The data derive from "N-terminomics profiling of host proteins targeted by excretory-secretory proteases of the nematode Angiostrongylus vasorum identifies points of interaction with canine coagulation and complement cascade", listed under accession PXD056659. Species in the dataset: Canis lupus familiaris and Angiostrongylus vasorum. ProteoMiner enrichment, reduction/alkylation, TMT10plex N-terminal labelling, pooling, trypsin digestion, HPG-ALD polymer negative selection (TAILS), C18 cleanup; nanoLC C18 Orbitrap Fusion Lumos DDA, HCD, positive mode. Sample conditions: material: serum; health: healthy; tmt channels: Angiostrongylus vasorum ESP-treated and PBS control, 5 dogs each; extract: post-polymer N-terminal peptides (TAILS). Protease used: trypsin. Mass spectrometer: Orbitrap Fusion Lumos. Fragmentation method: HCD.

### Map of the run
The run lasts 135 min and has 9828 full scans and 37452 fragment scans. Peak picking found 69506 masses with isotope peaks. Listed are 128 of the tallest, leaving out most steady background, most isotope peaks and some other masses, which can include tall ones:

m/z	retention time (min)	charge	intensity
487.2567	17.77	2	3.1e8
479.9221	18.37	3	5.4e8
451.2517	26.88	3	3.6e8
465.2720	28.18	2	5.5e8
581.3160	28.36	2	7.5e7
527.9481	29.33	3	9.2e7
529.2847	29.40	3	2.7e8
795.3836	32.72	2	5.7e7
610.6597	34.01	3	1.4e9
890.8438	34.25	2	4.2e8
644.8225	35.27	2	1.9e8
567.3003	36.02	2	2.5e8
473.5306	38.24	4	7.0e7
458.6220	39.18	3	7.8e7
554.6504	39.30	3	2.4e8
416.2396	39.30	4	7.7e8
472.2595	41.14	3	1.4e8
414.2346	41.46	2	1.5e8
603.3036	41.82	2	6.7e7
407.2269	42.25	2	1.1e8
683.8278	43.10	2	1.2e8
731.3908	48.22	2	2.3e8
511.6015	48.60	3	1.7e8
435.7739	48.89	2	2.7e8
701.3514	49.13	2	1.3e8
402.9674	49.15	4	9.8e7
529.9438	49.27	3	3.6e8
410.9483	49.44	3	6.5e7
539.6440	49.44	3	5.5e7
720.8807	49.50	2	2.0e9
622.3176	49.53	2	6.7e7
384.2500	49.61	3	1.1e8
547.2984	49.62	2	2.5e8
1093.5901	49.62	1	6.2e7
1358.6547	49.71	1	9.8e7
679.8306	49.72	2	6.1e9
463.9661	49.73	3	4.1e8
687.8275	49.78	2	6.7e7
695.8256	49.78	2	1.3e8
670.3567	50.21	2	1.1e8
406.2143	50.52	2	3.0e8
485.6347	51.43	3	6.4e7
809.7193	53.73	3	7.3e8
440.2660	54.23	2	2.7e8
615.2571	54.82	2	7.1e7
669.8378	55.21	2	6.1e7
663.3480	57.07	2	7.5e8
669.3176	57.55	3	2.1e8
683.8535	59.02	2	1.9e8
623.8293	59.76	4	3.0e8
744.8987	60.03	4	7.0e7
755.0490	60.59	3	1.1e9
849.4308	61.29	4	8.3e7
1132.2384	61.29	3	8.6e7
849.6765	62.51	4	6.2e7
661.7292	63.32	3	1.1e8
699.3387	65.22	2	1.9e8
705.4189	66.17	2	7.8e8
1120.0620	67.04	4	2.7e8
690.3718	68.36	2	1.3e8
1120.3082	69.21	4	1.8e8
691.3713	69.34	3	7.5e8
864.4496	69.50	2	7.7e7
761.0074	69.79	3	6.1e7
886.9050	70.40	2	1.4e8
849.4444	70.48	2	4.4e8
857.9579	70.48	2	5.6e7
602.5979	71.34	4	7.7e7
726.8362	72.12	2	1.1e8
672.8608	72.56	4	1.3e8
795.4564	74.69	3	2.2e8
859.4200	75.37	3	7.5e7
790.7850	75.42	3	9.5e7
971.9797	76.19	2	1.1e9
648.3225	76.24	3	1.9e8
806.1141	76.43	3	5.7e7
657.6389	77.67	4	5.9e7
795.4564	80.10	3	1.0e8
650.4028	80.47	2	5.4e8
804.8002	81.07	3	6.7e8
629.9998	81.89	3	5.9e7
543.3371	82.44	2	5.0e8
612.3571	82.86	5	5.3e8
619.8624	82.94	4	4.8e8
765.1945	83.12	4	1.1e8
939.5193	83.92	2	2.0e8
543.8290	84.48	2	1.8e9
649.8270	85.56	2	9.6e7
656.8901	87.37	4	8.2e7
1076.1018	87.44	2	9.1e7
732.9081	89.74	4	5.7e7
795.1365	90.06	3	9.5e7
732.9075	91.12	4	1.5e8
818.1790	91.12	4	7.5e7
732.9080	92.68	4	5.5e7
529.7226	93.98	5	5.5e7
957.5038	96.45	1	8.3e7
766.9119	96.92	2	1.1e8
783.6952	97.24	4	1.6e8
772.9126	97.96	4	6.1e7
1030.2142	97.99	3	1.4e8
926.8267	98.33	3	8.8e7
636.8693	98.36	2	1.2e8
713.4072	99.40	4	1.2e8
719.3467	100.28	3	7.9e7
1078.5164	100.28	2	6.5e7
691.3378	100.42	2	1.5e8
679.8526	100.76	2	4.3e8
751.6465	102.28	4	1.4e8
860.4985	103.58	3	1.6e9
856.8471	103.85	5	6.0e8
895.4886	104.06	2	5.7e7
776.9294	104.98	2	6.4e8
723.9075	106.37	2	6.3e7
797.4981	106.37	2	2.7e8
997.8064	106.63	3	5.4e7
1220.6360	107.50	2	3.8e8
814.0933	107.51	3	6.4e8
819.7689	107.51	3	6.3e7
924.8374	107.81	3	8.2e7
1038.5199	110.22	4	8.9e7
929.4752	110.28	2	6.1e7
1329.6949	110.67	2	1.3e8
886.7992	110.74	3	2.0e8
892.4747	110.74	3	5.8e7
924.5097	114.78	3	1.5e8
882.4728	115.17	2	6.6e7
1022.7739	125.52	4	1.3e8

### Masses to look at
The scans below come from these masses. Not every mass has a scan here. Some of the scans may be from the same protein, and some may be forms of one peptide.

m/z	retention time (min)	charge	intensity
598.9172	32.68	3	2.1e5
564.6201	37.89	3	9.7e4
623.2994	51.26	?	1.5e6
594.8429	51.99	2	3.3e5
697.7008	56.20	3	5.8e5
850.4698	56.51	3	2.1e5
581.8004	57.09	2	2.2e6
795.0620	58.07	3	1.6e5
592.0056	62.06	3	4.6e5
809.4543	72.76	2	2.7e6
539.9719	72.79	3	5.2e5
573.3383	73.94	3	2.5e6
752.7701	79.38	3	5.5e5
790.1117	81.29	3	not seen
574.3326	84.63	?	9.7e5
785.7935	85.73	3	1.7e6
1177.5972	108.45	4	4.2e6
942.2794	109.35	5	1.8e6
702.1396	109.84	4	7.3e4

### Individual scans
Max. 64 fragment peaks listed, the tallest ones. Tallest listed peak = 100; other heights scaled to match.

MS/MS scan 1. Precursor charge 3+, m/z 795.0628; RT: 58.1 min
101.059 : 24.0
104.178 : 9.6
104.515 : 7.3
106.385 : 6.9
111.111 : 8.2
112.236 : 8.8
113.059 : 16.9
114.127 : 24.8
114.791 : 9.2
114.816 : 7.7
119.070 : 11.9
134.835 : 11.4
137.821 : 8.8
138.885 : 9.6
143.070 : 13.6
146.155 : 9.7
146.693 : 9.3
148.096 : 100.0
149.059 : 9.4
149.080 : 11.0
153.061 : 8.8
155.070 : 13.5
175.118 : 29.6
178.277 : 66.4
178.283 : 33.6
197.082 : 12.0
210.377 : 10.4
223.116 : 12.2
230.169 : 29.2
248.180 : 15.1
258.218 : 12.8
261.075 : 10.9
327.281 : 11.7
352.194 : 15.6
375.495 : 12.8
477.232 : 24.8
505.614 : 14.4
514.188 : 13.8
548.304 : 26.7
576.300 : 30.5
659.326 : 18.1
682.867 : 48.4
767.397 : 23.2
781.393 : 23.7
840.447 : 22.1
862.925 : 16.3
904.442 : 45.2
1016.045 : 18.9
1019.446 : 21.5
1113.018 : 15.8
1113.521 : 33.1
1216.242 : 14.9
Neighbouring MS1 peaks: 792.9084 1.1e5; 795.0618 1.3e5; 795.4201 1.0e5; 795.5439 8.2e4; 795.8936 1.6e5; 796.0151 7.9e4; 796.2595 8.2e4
Peptide matches:
1. [+229.1629]-SC[+57.0215]VPC[+57.0215]ADGK[+229.1629]QYPNLC[+57.0215]R [75%]
From: Lactotransferrin (LTF, A0A8C0T396, Canis lupus), if the peptide is right
Peak annotations:
mz,ion
175.118,y1
230.169,cleaved tag
477.232,b2
548.304,a3
576.300,b3
659.326,y5
682.867,y9(2+)
781.393,b10(2+)
862.925,b11(2+)
904.442,y13(2+)
1019.446,b7

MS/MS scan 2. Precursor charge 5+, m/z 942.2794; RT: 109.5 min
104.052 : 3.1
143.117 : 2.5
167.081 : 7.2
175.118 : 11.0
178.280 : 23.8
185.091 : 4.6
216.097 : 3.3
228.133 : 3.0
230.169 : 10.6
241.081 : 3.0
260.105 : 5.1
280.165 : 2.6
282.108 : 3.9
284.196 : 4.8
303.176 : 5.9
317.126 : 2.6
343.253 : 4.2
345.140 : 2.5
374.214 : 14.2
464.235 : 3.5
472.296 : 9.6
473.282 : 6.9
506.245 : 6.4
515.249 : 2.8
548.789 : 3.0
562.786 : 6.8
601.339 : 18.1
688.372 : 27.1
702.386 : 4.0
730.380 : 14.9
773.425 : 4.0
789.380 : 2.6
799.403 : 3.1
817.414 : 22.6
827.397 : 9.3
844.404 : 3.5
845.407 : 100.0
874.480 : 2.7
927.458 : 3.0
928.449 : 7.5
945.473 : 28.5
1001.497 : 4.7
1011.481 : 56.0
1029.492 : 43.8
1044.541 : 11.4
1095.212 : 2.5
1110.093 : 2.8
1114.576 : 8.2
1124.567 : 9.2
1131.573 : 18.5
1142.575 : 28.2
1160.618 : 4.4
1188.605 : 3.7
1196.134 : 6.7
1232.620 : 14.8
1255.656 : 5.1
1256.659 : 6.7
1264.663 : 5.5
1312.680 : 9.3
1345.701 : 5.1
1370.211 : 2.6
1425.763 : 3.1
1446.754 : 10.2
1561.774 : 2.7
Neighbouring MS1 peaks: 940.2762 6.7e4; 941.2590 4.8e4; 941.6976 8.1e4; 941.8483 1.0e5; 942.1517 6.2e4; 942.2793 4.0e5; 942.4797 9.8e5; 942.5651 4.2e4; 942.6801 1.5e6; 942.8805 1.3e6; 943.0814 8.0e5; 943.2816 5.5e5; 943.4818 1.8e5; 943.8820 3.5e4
Peptide matches:
1. [+229.1629]-LEEEDPSLLGLM[+15.9949]QGYMQHATK[+229.1629]TAQDTLTSVQESQVAQR [50%]
2. [+229.1629]-LEEEDPSLLGLMQGYM[+15.9949]QHATK[+229.1629]TAQDTLTSVQESQVAQR [50%]
These differ only in where the modification sits.
From: Apolipoprotein C-III (APOC3, P12279, Canis lupus)
Peak annotations for the leading candidate:
mz,ion
104.052,immonium M
167.081,PS-H2O internal
175.118,y1
185.091,PS internal
216.097,SQ internal
228.133,VQ internal
230.169,cleaved tag
260.105,MQ internal
284.196,LLG internal
303.176,y2
343.253,b1
345.140,QDT internal
374.214,y3
464.235,y8-H2O(2+)
472.296,b2
473.282,y4
601.339,b3
688.372,y6
702.386,a4
730.380,b4
799.403,y7-H2O
817.414,y7
827.397,b5-H2O
845.407,b5
927.458,y8-H2O
928.449,y8-NH3
945.473,y8
1001.497,a7
1011.481,b7-H2O
1029.492,b7
1044.541,y9
1110.093,y18(2+)
1114.576,a8
1124.567,b8-H2O
1131.573,y10
1142.575,b8
1160.618,y19(2+)
1196.134,y20(2+)
1232.620,y11
1255.656,b9
1256.659,b9 M+1
1264.663,y21(2+)
1312.680,b10
1345.701,y12
1425.763,b11
1446.754,y13
1561.774,y14

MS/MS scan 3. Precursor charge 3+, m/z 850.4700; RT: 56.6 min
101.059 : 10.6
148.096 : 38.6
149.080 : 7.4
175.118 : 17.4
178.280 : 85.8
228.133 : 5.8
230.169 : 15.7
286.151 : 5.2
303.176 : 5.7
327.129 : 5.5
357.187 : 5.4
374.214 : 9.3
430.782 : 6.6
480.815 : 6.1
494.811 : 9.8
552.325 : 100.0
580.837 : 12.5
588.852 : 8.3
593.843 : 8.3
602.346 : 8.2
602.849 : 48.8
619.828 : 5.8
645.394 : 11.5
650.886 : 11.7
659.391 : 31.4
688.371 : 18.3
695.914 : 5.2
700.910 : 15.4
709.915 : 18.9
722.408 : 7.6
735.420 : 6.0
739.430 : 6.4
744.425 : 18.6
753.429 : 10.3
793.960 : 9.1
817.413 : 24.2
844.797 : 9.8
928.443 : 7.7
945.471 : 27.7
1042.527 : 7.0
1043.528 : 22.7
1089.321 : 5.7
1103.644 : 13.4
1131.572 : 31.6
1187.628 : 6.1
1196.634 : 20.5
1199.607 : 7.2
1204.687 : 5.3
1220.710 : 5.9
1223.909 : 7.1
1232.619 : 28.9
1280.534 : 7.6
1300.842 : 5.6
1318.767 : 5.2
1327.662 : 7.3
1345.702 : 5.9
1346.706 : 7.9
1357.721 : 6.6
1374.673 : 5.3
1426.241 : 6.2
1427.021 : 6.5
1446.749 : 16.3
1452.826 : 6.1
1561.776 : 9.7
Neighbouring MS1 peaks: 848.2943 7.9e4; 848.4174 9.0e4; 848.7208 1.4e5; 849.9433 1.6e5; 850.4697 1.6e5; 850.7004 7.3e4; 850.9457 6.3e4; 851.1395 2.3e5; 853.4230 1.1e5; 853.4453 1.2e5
Peptide matches:
1. [+229.1629]-TK[+229.1629]TAQDTLTSVQESQVAQR [99%]
From: Apolipoprotein C-III (APOC3, P12279, Canis lupus)
Peak annotations:
mz,ion
175.118,y1
228.133,VQ internal
230.169,cleaved tag
286.151,y2-NH3
303.176,y2
357.187,y3-NH3
374.214,y3
430.782,b4(2+)
494.811,b5(2+)
552.325,b6(2+)
593.843,b7-H2O(2+)
602.849,b7(2+)
659.391,b8(2+)
688.371,y6
700.910,b9-H2O(2+)
709.915,b9(2+)
744.425,b10-H2O(2+)
753.429,b10(2+)
793.960,b11-H2O(2+)
817.413,y7
844.797,p-NH3(3+)
928.443,y8-NH3
945.471,y8
1103.644,b6
1131.572,y10
1204.687,b7
1232.619,y11
1345.702,y12
1346.706,y12 M+1
1446.749,y13
1561.776,y14

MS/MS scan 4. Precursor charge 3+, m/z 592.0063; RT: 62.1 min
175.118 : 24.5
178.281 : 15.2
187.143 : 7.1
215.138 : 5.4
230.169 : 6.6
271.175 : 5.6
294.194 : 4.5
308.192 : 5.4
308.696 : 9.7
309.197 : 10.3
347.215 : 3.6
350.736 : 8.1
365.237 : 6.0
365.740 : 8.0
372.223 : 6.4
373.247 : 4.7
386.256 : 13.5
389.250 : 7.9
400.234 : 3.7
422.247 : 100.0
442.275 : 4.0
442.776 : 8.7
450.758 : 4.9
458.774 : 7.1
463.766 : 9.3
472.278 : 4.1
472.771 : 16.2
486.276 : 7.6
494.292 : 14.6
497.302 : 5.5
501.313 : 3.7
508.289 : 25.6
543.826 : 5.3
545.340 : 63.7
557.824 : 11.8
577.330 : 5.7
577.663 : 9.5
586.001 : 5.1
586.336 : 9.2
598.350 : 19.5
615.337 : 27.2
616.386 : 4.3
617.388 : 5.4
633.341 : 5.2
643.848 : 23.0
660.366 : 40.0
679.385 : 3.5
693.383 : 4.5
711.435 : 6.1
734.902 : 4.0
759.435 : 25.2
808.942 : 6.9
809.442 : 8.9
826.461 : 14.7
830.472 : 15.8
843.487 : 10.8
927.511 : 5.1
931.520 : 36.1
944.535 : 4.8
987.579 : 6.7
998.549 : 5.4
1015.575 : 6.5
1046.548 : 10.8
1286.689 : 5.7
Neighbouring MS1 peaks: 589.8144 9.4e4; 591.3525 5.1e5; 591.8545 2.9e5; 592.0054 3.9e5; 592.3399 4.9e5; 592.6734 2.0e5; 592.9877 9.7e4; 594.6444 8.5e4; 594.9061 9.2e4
Peptide matches:
1. [+229.1629]-RQTLDTAVDGVTIR [99%]
From: Inter-alpha-trypsin inhibitor heavy chain H1 (ITIH1, A0A8I3Q1V1, Canis lupus)
Peak annotations:
mz,ion
175.118,y1
187.143,TL-CO internal
215.138,TL internal
230.169,cleaved tag
271.175,y2-NH3
308.192,b3(2+)
372.223,y3-NH3
389.250,y3
422.247,b5(2+)
463.766,b6-H2O(2+)
472.771,b6(2+)
497.302,b2-NH3
508.289,b7(2+)
545.340,y5
557.824,b8(2+)
586.001,p-H2O(3+)
586.336,p-H2O(3+) M+1
598.350,b3-NH3
615.337,b9(2+)
643.848,b10(2+)
660.366,y6
693.383,b11(2+)
711.435,b4-NH3
734.902,b12-H2O(2+)
759.435,y7
826.461,b5-NH3
830.472,y8
843.487,b5
927.511,b6-NH3
931.520,y9
944.535,b6
987.579,a7
998.549,b7-NH3
1015.575,b7
1046.548,y10
1286.689,b10

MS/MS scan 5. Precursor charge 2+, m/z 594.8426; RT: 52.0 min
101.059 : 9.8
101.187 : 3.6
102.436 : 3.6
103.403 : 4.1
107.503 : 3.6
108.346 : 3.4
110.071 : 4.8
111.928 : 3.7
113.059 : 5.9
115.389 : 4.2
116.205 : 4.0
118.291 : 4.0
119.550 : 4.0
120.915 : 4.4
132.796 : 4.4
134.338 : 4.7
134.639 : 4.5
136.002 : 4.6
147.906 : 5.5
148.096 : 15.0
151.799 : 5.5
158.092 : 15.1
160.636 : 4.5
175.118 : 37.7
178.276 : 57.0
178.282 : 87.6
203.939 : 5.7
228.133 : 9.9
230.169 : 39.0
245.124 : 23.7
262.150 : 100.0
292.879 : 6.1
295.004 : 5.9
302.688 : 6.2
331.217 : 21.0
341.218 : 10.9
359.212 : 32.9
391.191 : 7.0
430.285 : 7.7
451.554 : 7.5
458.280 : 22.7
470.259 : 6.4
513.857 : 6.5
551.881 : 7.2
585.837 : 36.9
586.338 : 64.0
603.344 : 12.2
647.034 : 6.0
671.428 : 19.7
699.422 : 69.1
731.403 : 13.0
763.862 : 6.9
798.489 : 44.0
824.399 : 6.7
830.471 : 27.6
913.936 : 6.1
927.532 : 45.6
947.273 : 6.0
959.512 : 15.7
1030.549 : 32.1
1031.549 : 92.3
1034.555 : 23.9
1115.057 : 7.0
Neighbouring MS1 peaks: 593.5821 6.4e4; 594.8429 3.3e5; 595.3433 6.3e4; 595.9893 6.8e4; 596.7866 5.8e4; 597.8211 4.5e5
Peptide matches:
1. [+229.1629]-EVQLVESR [99%]
From: Ig-like domain-containing protein (A0A8C0S706, Canis lupus)
Peak annotations:
mz,ion
158.092,y1-NH3
175.118,y1
228.133,VQ internal
230.169,cleaved tag
245.124,y2-NH3
262.150,y2
331.217,a1
341.218,VQL internal
359.212,b1
391.191,y3
430.285,a2
458.280,b2
470.259,QLVE internal
585.837,p-H2O(2+)
586.338,b3
603.344,y5
671.428,a4
699.422,b4
731.403,y6
798.489,b5
830.471,y7
927.532,b6

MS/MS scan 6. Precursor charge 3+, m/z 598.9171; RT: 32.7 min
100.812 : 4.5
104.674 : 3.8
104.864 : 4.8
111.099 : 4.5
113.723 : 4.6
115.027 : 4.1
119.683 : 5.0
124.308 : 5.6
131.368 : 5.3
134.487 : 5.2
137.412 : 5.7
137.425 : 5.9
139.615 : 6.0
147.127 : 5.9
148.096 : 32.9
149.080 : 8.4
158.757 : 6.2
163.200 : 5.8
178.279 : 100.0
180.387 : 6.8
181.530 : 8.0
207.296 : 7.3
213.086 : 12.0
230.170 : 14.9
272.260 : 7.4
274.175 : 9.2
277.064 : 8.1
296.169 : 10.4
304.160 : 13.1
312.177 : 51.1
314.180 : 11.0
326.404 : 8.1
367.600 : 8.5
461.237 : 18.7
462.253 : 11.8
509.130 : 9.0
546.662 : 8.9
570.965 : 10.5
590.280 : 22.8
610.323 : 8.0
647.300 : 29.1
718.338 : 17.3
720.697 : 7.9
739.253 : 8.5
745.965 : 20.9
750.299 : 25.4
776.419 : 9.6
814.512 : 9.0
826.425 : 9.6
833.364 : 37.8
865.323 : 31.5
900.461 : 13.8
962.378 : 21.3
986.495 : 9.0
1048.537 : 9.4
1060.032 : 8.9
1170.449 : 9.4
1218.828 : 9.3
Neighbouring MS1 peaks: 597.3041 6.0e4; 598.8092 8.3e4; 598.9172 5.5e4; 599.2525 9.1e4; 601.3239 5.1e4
Peptide matches:
1. [+229.1629]-C[+57.0215]AEGADPDC[+57.0215]YDHR [99%]
From: Vitamin D-binding protein (GC, A0A8P0TJY2, Canis lupus)
Peak annotations:
mz,ion
230.170,cleaved tag
312.177,y2
461.237,b2
590.280,b3
647.300,b4
718.338,b5
750.299,y5
833.364,b6
865.323,y6
962.378,y7

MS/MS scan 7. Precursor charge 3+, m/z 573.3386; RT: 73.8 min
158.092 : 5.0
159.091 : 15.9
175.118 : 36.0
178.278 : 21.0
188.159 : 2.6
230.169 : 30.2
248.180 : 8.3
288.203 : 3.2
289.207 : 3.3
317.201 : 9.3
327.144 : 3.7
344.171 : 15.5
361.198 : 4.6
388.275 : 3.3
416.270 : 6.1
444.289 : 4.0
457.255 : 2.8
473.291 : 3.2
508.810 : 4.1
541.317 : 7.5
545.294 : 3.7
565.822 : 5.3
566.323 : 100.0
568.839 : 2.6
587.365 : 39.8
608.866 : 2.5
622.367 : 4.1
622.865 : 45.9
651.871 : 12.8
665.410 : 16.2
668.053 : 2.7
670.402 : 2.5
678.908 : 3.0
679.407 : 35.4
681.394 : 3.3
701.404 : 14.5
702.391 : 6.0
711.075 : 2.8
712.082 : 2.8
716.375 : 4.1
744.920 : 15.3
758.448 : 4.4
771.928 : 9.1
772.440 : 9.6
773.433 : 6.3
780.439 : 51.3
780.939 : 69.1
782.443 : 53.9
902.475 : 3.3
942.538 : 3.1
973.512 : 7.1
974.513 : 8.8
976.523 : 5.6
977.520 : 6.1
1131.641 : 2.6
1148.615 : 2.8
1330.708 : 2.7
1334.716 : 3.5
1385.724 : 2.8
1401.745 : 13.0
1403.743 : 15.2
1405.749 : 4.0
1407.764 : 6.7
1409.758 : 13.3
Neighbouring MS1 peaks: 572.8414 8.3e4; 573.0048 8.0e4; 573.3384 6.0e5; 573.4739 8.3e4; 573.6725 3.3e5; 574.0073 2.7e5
Peptide matches:
1. [+229.1629]-SVGGK[+229.1629]EDLIWR [99%]
From: Lactotransferrin (LTF, A0A8C0T396, Canis lupus)
Peak annotations:
mz,ion
158.092,y1-NH3
159.091,immonium W
175.118,y1
230.169,cleaved tag
289.207,a1
317.201,b1
344.171,y2-NH3
361.198,y2
388.275,a2
416.270,b2
444.289,b5(2+)
457.255,y3-NH3
473.291,b3
508.810,b6(2+)
566.323,b7(2+)
587.365,y4
622.865,b8(2+)
651.871,y9(2+)
670.402,b9-H2O(2+)
679.407,b9(2+)
701.404,y10(2+)
702.391,y5
772.440,b10(2+)
1131.641,b7

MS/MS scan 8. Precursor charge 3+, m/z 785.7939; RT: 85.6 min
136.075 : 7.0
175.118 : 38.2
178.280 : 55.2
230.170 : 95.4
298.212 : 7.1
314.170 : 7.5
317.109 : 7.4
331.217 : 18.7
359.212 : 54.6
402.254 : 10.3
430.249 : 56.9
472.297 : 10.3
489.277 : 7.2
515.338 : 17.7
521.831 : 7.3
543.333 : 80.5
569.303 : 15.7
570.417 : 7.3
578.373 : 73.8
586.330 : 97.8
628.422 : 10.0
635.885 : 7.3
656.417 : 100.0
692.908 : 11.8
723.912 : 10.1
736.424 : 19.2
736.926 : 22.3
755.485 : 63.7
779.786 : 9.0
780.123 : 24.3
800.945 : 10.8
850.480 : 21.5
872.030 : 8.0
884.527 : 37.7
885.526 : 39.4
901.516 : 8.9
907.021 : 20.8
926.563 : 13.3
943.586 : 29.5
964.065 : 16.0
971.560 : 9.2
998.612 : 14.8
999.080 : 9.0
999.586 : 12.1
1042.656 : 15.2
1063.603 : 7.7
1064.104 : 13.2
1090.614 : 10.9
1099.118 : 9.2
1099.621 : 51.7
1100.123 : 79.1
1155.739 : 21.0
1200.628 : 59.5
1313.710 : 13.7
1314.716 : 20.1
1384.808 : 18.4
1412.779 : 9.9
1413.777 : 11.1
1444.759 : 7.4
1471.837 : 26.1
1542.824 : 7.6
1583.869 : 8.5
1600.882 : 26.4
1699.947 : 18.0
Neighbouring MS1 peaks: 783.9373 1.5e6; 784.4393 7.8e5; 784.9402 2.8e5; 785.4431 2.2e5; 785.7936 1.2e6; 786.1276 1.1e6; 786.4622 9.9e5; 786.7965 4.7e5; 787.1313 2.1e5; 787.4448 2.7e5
Peptide matches:
1. [+229.1629]-VQLVETEGDLVK[+229.1629]PGGSLR [90%]
From: Ig-like domain-containing protein (A0A8C0M349, Canis lupus)
Peak annotations:
mz,ion
175.118,y1
230.170,cleaved tag
472.297,y7(2+)
489.277,y5
521.831,y8(2+)
569.303,y6-NH3
570.417,LVK[+229.1629] internal
578.373,y9(2+)
586.330,y6
635.885,y10(2+)
779.786,p-H2O(3+)
780.123,p-NH3(3+)
885.526,b12(2+)
926.563,y7-NH3
943.586,y7
1042.656,y8
1155.739,y9
1200.628,b9
1313.710,b10
1314.716,b10 M+1
1412.779,b11
1413.777,b11 M+1

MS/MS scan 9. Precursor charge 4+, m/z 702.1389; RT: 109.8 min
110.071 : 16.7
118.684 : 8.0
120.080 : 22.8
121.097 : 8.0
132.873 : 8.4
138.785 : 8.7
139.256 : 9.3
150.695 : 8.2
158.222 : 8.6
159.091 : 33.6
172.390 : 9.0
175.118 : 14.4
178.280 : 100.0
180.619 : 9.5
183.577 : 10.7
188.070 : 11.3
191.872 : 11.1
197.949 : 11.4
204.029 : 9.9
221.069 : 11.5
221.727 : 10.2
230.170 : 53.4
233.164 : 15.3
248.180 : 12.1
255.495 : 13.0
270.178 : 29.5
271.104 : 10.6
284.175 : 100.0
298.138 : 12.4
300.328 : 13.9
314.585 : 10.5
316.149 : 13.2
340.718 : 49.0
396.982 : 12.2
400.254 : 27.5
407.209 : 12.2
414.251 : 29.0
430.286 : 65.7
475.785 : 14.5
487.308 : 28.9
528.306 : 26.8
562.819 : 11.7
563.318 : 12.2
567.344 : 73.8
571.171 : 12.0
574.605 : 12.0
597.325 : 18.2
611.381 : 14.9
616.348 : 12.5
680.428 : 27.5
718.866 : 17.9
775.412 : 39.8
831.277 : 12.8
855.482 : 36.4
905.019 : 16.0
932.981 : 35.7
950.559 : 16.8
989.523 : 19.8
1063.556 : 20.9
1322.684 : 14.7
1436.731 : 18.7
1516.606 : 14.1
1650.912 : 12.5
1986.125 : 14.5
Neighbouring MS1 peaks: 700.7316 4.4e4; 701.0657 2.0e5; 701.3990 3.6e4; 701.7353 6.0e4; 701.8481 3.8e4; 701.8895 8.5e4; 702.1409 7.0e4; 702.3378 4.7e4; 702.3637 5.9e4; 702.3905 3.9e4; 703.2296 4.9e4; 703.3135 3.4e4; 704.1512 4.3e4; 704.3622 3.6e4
Peptide matches:
1. [+229.1629]-SIHLFIDSLLNEENPSK[+229.1629]AYR at M+1 [99%]
From: Lipoprotein lipase (LPL, A0A8C0TU24, Canis lupus)
Peak annotations:
mz,ion
110.071,immonium H
120.080,immonium F
175.118,y1
230.170,cleaved tag
284.175,b3(2+)
298.138,IDS-H2O internal
316.149,IDS internal
340.718,b4(2+)
414.251,b5(2+)
430.286,b2
475.785,y6(2+)
528.306,b7(2+)
562.819,b8-H2O(2+)
563.318,b8-H2O(2+) M+1
567.344,b3
597.325,y8(2+)
680.428,b4
718.866,y10(2+)
775.412,y11(2+)
932.981,y14(2+)
950.559,y6
989.523,y15(2+)
1322.684,y9
1436.731,y10

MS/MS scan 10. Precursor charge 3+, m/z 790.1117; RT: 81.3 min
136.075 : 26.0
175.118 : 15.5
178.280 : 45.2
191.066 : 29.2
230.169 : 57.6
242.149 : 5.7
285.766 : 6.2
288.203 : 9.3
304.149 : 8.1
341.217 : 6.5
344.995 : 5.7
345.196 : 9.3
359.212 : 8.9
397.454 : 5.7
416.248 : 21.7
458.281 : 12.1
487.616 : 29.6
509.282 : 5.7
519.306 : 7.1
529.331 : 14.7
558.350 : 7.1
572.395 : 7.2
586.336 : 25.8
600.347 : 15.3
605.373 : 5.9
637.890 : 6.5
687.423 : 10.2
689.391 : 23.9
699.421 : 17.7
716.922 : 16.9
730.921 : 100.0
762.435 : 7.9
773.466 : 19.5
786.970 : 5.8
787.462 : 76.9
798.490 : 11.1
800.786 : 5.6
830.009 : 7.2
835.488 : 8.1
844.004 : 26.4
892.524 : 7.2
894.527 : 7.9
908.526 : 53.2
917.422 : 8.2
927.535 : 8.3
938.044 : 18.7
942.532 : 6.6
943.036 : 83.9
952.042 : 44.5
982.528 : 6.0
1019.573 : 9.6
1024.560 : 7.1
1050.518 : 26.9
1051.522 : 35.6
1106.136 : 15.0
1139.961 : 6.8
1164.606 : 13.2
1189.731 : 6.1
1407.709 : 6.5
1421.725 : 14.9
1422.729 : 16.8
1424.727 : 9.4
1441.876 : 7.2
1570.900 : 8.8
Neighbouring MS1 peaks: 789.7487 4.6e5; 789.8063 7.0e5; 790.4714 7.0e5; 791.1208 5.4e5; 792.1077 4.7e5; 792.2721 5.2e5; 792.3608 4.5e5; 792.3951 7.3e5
Peptide matches:
1. [+229.1629]-EVQLVESRGDLVK[+100.0160]PGGSLR [40%]
From: Ig-like domain-containing protein (A0A8C0S706, Canis lupus), if the peptide is right
Peak annotations:
mz,ion
175.118,y1
230.169,cleaved tag
288.203,y2
359.212,b1
458.281,b2
558.350,a3
586.336,b3
699.421,b4
798.490,b5
927.535,b6

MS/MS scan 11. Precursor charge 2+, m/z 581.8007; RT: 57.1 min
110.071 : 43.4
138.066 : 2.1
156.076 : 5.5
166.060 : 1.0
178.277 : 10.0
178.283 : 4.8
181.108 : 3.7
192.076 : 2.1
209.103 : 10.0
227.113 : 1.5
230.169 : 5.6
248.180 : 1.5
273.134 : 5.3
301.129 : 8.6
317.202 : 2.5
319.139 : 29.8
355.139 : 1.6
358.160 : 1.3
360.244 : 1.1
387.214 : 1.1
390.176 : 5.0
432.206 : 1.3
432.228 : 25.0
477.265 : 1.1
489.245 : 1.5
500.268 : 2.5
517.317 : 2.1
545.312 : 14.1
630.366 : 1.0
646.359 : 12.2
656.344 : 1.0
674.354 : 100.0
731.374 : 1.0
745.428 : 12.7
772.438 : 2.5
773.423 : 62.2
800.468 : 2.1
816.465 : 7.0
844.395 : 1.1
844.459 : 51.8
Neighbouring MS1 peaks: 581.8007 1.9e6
Peptide matches:
1. [+229.1629]-SDLEVAHY [99%]
From: Complement component C8 beta chain (C8B, A0A8C0LYP7, Canis lupus)
Peak annotations:
mz,ion
110.071,immonium H
181.108,AH-CO internal
209.103,AH internal
230.169,cleaved tag
301.129,y2-H2O
317.202,b1
319.139,y2
358.160,DLE internal
390.176,y3
432.228,b2
489.245,y4
517.317,a3
545.312,b3
646.359,a4
656.344,b4-H2O
674.354,b4
731.374,y6
745.428,a5
773.423,b5
816.465,a6
844.459,b6

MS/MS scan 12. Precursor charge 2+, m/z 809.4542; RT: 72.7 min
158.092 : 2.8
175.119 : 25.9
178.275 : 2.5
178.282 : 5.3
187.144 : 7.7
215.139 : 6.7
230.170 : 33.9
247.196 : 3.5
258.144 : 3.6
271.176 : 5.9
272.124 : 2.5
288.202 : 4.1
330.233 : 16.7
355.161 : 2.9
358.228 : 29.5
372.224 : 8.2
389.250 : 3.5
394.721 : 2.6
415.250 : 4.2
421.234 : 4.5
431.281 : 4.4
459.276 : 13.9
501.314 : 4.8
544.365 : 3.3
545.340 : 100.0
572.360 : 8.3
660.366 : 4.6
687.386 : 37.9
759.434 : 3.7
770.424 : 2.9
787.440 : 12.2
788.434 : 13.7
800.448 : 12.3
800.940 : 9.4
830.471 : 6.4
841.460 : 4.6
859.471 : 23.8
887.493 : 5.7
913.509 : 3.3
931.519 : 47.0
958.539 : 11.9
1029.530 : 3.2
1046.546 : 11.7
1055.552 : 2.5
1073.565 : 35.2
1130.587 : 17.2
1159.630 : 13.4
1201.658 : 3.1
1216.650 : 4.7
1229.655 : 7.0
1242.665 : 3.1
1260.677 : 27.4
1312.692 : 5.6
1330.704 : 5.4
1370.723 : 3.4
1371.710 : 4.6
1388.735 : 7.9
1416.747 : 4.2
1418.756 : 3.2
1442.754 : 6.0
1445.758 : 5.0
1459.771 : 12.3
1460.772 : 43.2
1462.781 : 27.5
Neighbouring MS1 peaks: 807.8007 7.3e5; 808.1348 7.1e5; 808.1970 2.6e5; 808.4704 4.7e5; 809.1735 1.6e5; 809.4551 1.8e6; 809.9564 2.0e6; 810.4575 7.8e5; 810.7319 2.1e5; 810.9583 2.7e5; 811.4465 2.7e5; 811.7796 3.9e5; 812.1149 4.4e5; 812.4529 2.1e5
Compared with scan 4, the neutral mass is about 156.10 Da lighter. Shared peaks include that scan's y1, y3, y5, y6, y7, y8, y9 and y10. Shifted by that mass: that scan's b5 to 687.386 (b4 here), b6 to 788.434 (b5 here), b7 to 859.471 (b6 here), b10 to 1130.587 (b9 here).
Peptide matches:
1. [+229.1629]-QTLDTAVDGVTIR [99%]
From: Inter-alpha-trypsin inhibitor heavy chain H1 (ITIH1, A0A8I3Q1V1, Canis lupus)
Peak annotations:
mz,ion
158.092,y1-NH3
175.119,y1
187.144,TL-CO internal
215.139,TL internal
230.170,cleaved tag
258.144,GVT internal
271.176,y2-NH3
272.124,VDG internal
288.202,y2
330.233,a1
358.228,b1
372.224,y3-NH3
389.250,y3
431.281,a2
459.276,b2
544.365,a3
545.340,y5
572.360,b3
660.366,y6
687.386,b4
759.434,y7
770.424,b5-H2O
788.434,b5
800.448,p-H2O(2+)
800.940,p-NH3(2+)
830.471,y8
841.460,b6-H2O
859.471,b6
913.509,y9-H2O
931.519,y9
958.539,b7
1046.546,y10
1055.552,b8-H2O
1073.565,b8
1130.587,b9
1159.630,y11
1201.658,a10
1229.655,b10
1242.665,y12-H2O
1260.677,y12
1312.692,b11-H2O
1330.704,b11

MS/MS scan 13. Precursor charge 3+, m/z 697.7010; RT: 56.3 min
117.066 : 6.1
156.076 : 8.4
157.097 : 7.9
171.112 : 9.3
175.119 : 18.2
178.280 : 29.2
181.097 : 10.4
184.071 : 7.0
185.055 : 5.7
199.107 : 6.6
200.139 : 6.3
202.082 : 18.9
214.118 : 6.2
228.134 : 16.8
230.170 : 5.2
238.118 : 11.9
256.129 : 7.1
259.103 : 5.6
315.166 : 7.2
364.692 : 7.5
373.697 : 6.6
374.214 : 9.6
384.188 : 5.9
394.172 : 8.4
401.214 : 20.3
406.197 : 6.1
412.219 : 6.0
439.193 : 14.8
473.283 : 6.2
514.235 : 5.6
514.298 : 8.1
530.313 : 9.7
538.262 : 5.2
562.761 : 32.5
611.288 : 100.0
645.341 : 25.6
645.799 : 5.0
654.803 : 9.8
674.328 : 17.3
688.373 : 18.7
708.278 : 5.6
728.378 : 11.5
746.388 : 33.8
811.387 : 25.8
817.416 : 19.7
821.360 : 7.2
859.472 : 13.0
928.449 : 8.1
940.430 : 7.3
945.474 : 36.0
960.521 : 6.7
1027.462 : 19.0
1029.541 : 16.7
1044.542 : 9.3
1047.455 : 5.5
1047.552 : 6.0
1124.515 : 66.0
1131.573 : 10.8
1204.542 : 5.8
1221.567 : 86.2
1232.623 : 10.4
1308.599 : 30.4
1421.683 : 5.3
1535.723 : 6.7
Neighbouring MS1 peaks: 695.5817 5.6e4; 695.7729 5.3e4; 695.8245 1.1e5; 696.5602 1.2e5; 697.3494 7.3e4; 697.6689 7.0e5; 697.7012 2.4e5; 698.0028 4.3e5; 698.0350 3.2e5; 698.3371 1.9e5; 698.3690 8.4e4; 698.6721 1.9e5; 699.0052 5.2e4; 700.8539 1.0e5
Relative to scan 3, the neutral mass is about 458.31 Da lighter. The peaks in common include that scan's y1, y3, y6, y7, y8, y10 and y11. Moved by the same mass: scan 3's b6 to 645.341 (b4 here), b7 to 746.388 (b5 here).
Peptide matches:
1. [+229.1629]-TAQDTLTSVQESQVAQR [99%]
From: Apolipoprotein C-III (APOC3, P12279, Canis lupus)
Peak annotations:
mz,ion
175.119,y1
230.170,cleaved tag
315.166,SVQ internal
374.214,y3
473.283,y4
530.313,b3
645.341,b4
688.373,y6
728.378,b5-H2O
746.388,b5
817.416,y7
859.472,b6
928.449,y8-NH3
945.474,y8
960.521,b7
1029.541,b8-H2O
1044.542,y9
1047.552,b8
1131.573,y10
1232.623,y11

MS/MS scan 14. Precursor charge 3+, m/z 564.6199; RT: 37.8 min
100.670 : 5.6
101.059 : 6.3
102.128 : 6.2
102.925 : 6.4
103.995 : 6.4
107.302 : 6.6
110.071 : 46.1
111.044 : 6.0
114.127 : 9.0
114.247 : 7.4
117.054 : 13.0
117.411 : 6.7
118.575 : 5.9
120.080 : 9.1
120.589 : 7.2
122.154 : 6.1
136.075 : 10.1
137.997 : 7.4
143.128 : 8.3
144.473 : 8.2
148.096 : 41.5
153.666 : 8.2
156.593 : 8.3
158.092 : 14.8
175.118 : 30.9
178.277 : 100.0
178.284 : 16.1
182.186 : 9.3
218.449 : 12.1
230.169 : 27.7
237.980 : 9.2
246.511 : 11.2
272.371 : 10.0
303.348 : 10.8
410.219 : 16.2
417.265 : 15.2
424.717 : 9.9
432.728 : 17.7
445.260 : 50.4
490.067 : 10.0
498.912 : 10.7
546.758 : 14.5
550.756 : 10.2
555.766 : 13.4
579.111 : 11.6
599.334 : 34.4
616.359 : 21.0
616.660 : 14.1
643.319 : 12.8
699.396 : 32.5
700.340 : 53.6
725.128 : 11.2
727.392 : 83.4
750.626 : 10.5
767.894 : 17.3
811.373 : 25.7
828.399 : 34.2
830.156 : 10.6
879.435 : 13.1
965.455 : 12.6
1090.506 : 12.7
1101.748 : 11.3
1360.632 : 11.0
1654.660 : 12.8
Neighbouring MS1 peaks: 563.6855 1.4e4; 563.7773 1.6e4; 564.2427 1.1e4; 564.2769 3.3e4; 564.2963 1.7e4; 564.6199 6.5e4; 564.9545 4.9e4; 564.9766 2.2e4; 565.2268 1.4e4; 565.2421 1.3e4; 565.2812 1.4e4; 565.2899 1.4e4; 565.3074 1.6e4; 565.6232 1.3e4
Peptide matches:
1. [+229.1629]-AGSPGQHQGTYFGR [99%]
From: Inter-alpha-trypsin inhibitor heavy chain H1 (ITIH1, A0A8I3Q1V1, Canis lupus)
Peak annotations:
mz,ion
110.071,immonium H
120.080,immonium F
136.075,immonium Y
158.092,y1-NH3
175.118,y1
230.169,cleaved tag
417.265,a3
432.728,b7(2+)
445.260,b3
599.334,b5
643.319,y5
699.396,a6
700.340,y6
727.392,b6
811.373,y7-NH3
828.399,y7
965.455,y8

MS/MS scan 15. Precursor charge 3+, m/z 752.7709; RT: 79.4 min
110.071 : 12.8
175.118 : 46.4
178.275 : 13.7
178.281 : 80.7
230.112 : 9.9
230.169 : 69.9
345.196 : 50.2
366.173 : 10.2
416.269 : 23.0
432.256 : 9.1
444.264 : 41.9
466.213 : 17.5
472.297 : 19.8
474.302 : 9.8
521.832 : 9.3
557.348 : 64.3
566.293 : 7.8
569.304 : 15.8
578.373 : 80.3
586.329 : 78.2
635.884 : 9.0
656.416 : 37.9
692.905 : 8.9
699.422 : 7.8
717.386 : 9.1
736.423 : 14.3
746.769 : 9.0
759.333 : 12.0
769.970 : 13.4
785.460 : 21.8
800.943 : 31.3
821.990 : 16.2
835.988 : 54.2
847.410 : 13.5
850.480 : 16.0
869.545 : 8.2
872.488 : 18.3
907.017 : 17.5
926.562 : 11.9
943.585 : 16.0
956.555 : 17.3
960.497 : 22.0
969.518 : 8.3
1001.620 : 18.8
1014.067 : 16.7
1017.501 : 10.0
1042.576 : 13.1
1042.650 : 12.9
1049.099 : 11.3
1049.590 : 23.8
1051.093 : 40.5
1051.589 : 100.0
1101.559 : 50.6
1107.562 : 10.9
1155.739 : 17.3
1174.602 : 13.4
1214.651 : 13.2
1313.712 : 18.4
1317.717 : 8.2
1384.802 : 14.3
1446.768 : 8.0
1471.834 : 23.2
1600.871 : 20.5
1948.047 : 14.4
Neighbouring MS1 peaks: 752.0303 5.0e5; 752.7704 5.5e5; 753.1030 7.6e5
Compared with scan 8, the neutral mass is about 99.07 Da lighter. Recurring here: that scan's y6, y7, y7(2+), y8, y8(2+), y9, y9(2+) and y10(2+). Moved by the same mass, divided by the ion's charge: scan 8's b9 to 1101.559 (b8 here), b10 to 1214.651 (b9 here), b11 to 1313.712 (b10 here), b12(2+) to 835.988 (b11(2+) here).
Peptide matches:
1. [+229.1629]-QLVETEGDLVK[+229.1629]PGGSLR [99%]
From: Ig-like domain-containing protein (A0A8C0M349, Canis lupus)
Peak annotations:
mz,ion
175.118,y1
230.169,cleaved tag
432.256,y4
472.297,y7(2+)
521.832,y8(2+)
569.304,y6-NH3
578.373,y9(2+)
586.329,y6
635.884,y10(2+)
699.422,b4
746.769,p-H2O(3+)
835.988,b11(2+)
926.562,y7-NH3
943.585,y7
1042.650,y8
1101.559,b8
1155.739,y9
1214.651,b9
1313.712,b10

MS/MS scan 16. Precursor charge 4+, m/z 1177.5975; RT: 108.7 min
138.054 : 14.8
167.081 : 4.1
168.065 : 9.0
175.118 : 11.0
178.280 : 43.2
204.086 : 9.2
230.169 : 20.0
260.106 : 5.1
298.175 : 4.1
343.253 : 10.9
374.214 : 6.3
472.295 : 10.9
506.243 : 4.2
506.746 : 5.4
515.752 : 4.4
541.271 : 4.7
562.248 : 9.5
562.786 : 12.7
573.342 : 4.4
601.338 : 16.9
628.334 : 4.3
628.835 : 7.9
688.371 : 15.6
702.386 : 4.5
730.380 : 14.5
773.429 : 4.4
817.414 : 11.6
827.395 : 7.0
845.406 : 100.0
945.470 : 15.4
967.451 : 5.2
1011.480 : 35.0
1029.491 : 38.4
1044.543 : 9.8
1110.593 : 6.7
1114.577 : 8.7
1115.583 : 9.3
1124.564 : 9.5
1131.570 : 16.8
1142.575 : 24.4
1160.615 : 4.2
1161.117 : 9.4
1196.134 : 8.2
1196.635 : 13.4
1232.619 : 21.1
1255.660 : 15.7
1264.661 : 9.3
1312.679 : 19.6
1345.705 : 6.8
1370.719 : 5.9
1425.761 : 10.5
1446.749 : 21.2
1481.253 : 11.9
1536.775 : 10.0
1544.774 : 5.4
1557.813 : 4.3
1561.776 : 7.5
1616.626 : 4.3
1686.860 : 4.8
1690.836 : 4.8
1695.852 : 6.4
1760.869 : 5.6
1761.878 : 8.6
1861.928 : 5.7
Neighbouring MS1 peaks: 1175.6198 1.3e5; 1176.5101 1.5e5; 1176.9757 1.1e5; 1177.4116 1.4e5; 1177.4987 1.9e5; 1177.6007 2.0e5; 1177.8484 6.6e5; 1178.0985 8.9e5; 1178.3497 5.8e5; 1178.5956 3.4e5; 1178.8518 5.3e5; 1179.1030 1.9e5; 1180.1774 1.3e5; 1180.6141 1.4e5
Against scan 3, this peptide measures about 2157.97 Da heavier. Shared peaks include that scan's y6, y7, y8, y10, y11, y12, y13 and y14.
Peptide matches:
1. [+229.1629]-LEEEDPSLLGLMQGYM[+15.9949]QHATK[+229.1629]TAQDTLTSVQESQVAQR [50%]
2. [+229.1629]-LEEEDPSLLGLM[+15.9949]QGYMQHATK[+229.1629]TAQDTLTSVQESQVAQR [45%]
These differ only in where the modification sits.
From: Apolipoprotein C-III (APOC3, P12279, Canis lupus)
Peak annotations for the leading candidate:
mz,ion
175.118,y1
230.169,cleaved tag
260.106,MQ internal
298.175,PSL internal
343.253,b1
374.214,y3
472.295,b2
573.342,a3
601.338,b3
688.371,y6
702.386,a4
730.380,b4
817.414,y7
827.395,b5-H2O
845.406,b5
945.470,y8
1011.480,b7-H2O
1029.491,b7
1044.543,y9
1114.577,a8
1115.583,a8 M+1
1124.564,b8-H2O
1131.570,y10
1142.575,b8
1160.615,y19(2+)
1161.117,y19(2+) M+1
1196.134,y20(2+)
1196.635,y20(2+) M+1
1232.619,y11
1255.660,b9
1264.661,y21(2+)
1312.679,b10
1345.705,y12
1425.761,b11
1446.749,y13
1561.776,y14
1760.869,y16
1761.878,y16 M+1
1861.928,y17

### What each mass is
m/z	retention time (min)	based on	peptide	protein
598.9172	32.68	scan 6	[+229.1629]-C[+57.0215]AEGADPDC[+57.0215]YDHR	Vitamin D-binding protein (A0A8P0TJY2)
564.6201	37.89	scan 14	[+229.1629]-AGSPGQHQGTYFGR	ITIH1
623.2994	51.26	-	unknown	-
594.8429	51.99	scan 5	[+229.1629]-EVQLVESR	Ig-like domain-containing protein (A0A8C0S706)
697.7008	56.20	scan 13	[+229.1629]-TAQDTLTSVQESQVAQR	APOC3
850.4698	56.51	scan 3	[+229.1629]-TK[+229.1629]TAQDTLTSVQESQVAQR	APOC3
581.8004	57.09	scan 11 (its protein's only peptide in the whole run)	[+229.1629]-SDLEVAHY	C8B (rests on one peptide)
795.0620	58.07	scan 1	[+229.1629]-SC[+57.0215]VPC[+57.0215]ADGK[+229.1629]QYPNLC[+57.0215]R (uncertain)	LTF, if the peptide is right
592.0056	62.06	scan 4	[+229.1629]-RQTLDTAVDGVTIR	ITIH1
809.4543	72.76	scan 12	[+229.1629]-QTLDTAVDGVTIR	ITIH1
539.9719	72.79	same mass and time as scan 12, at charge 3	[+229.1629]-QTLDTAVDGVTIR	ITIH1
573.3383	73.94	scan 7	[+229.1629]-SVGGK[+229.1629]EDLIWR	LTF
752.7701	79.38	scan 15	[+229.1629]-QLVETEGDLVK[+229.1629]PGGSLR	Ig-like domain-containing protein (A0A8C0M349)
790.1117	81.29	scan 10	[+229.1629]-EVQLVESRGDLVK[+100.0160]PGGSLR (only a guess)	Ig-like domain-containing protein (A0A8C0S706), if the peptide is right
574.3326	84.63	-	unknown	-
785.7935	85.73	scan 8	[+229.1629]-VQLVETEGDLVK[+229.1629]PGGSLR	Ig-like domain-containing protein (A0A8C0M349)
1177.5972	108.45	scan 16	[+229.1629]-LEEEDPSLLGLMQGYM[+15.9949]QHATK[+229.1629]TAQDTLTSVQESQVAQR (site uncertain)	APOC3
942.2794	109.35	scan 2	[+229.1629]-LEEEDPSLLGLM[+15.9949]QGYMQHATK[+229.1629]TAQDTLTSVQESQVAQR (site uncertain)	APOC3
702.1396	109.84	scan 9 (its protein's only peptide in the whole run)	[+229.1629]-SIHLFIDSLLNEENPSK[+229.1629]AYR at M+1	LPL (rests on one peptide)

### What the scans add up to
- Scans 2, 3, 13 and 16: 3 peptides of Apolipoprotein C-III (APOC3, P12279, Canis lupus). These scans cover residues 21-58 of its 100 residues.
- Scans 4, 12 and 14: 3 peptides of Inter-alpha-trypsin inhibitor heavy chain H1 (ITIH1, A0A8I3Q1V1, Canis lupus). These scans cover residues 40-53 and 718-731 of its 910 residues.
- Scans 8 and 15: 2 peptides of Ig-like domain-containing protein (A0A8C0M349, Canis lupus). These scans cover residues 2-19 of its 106 residues.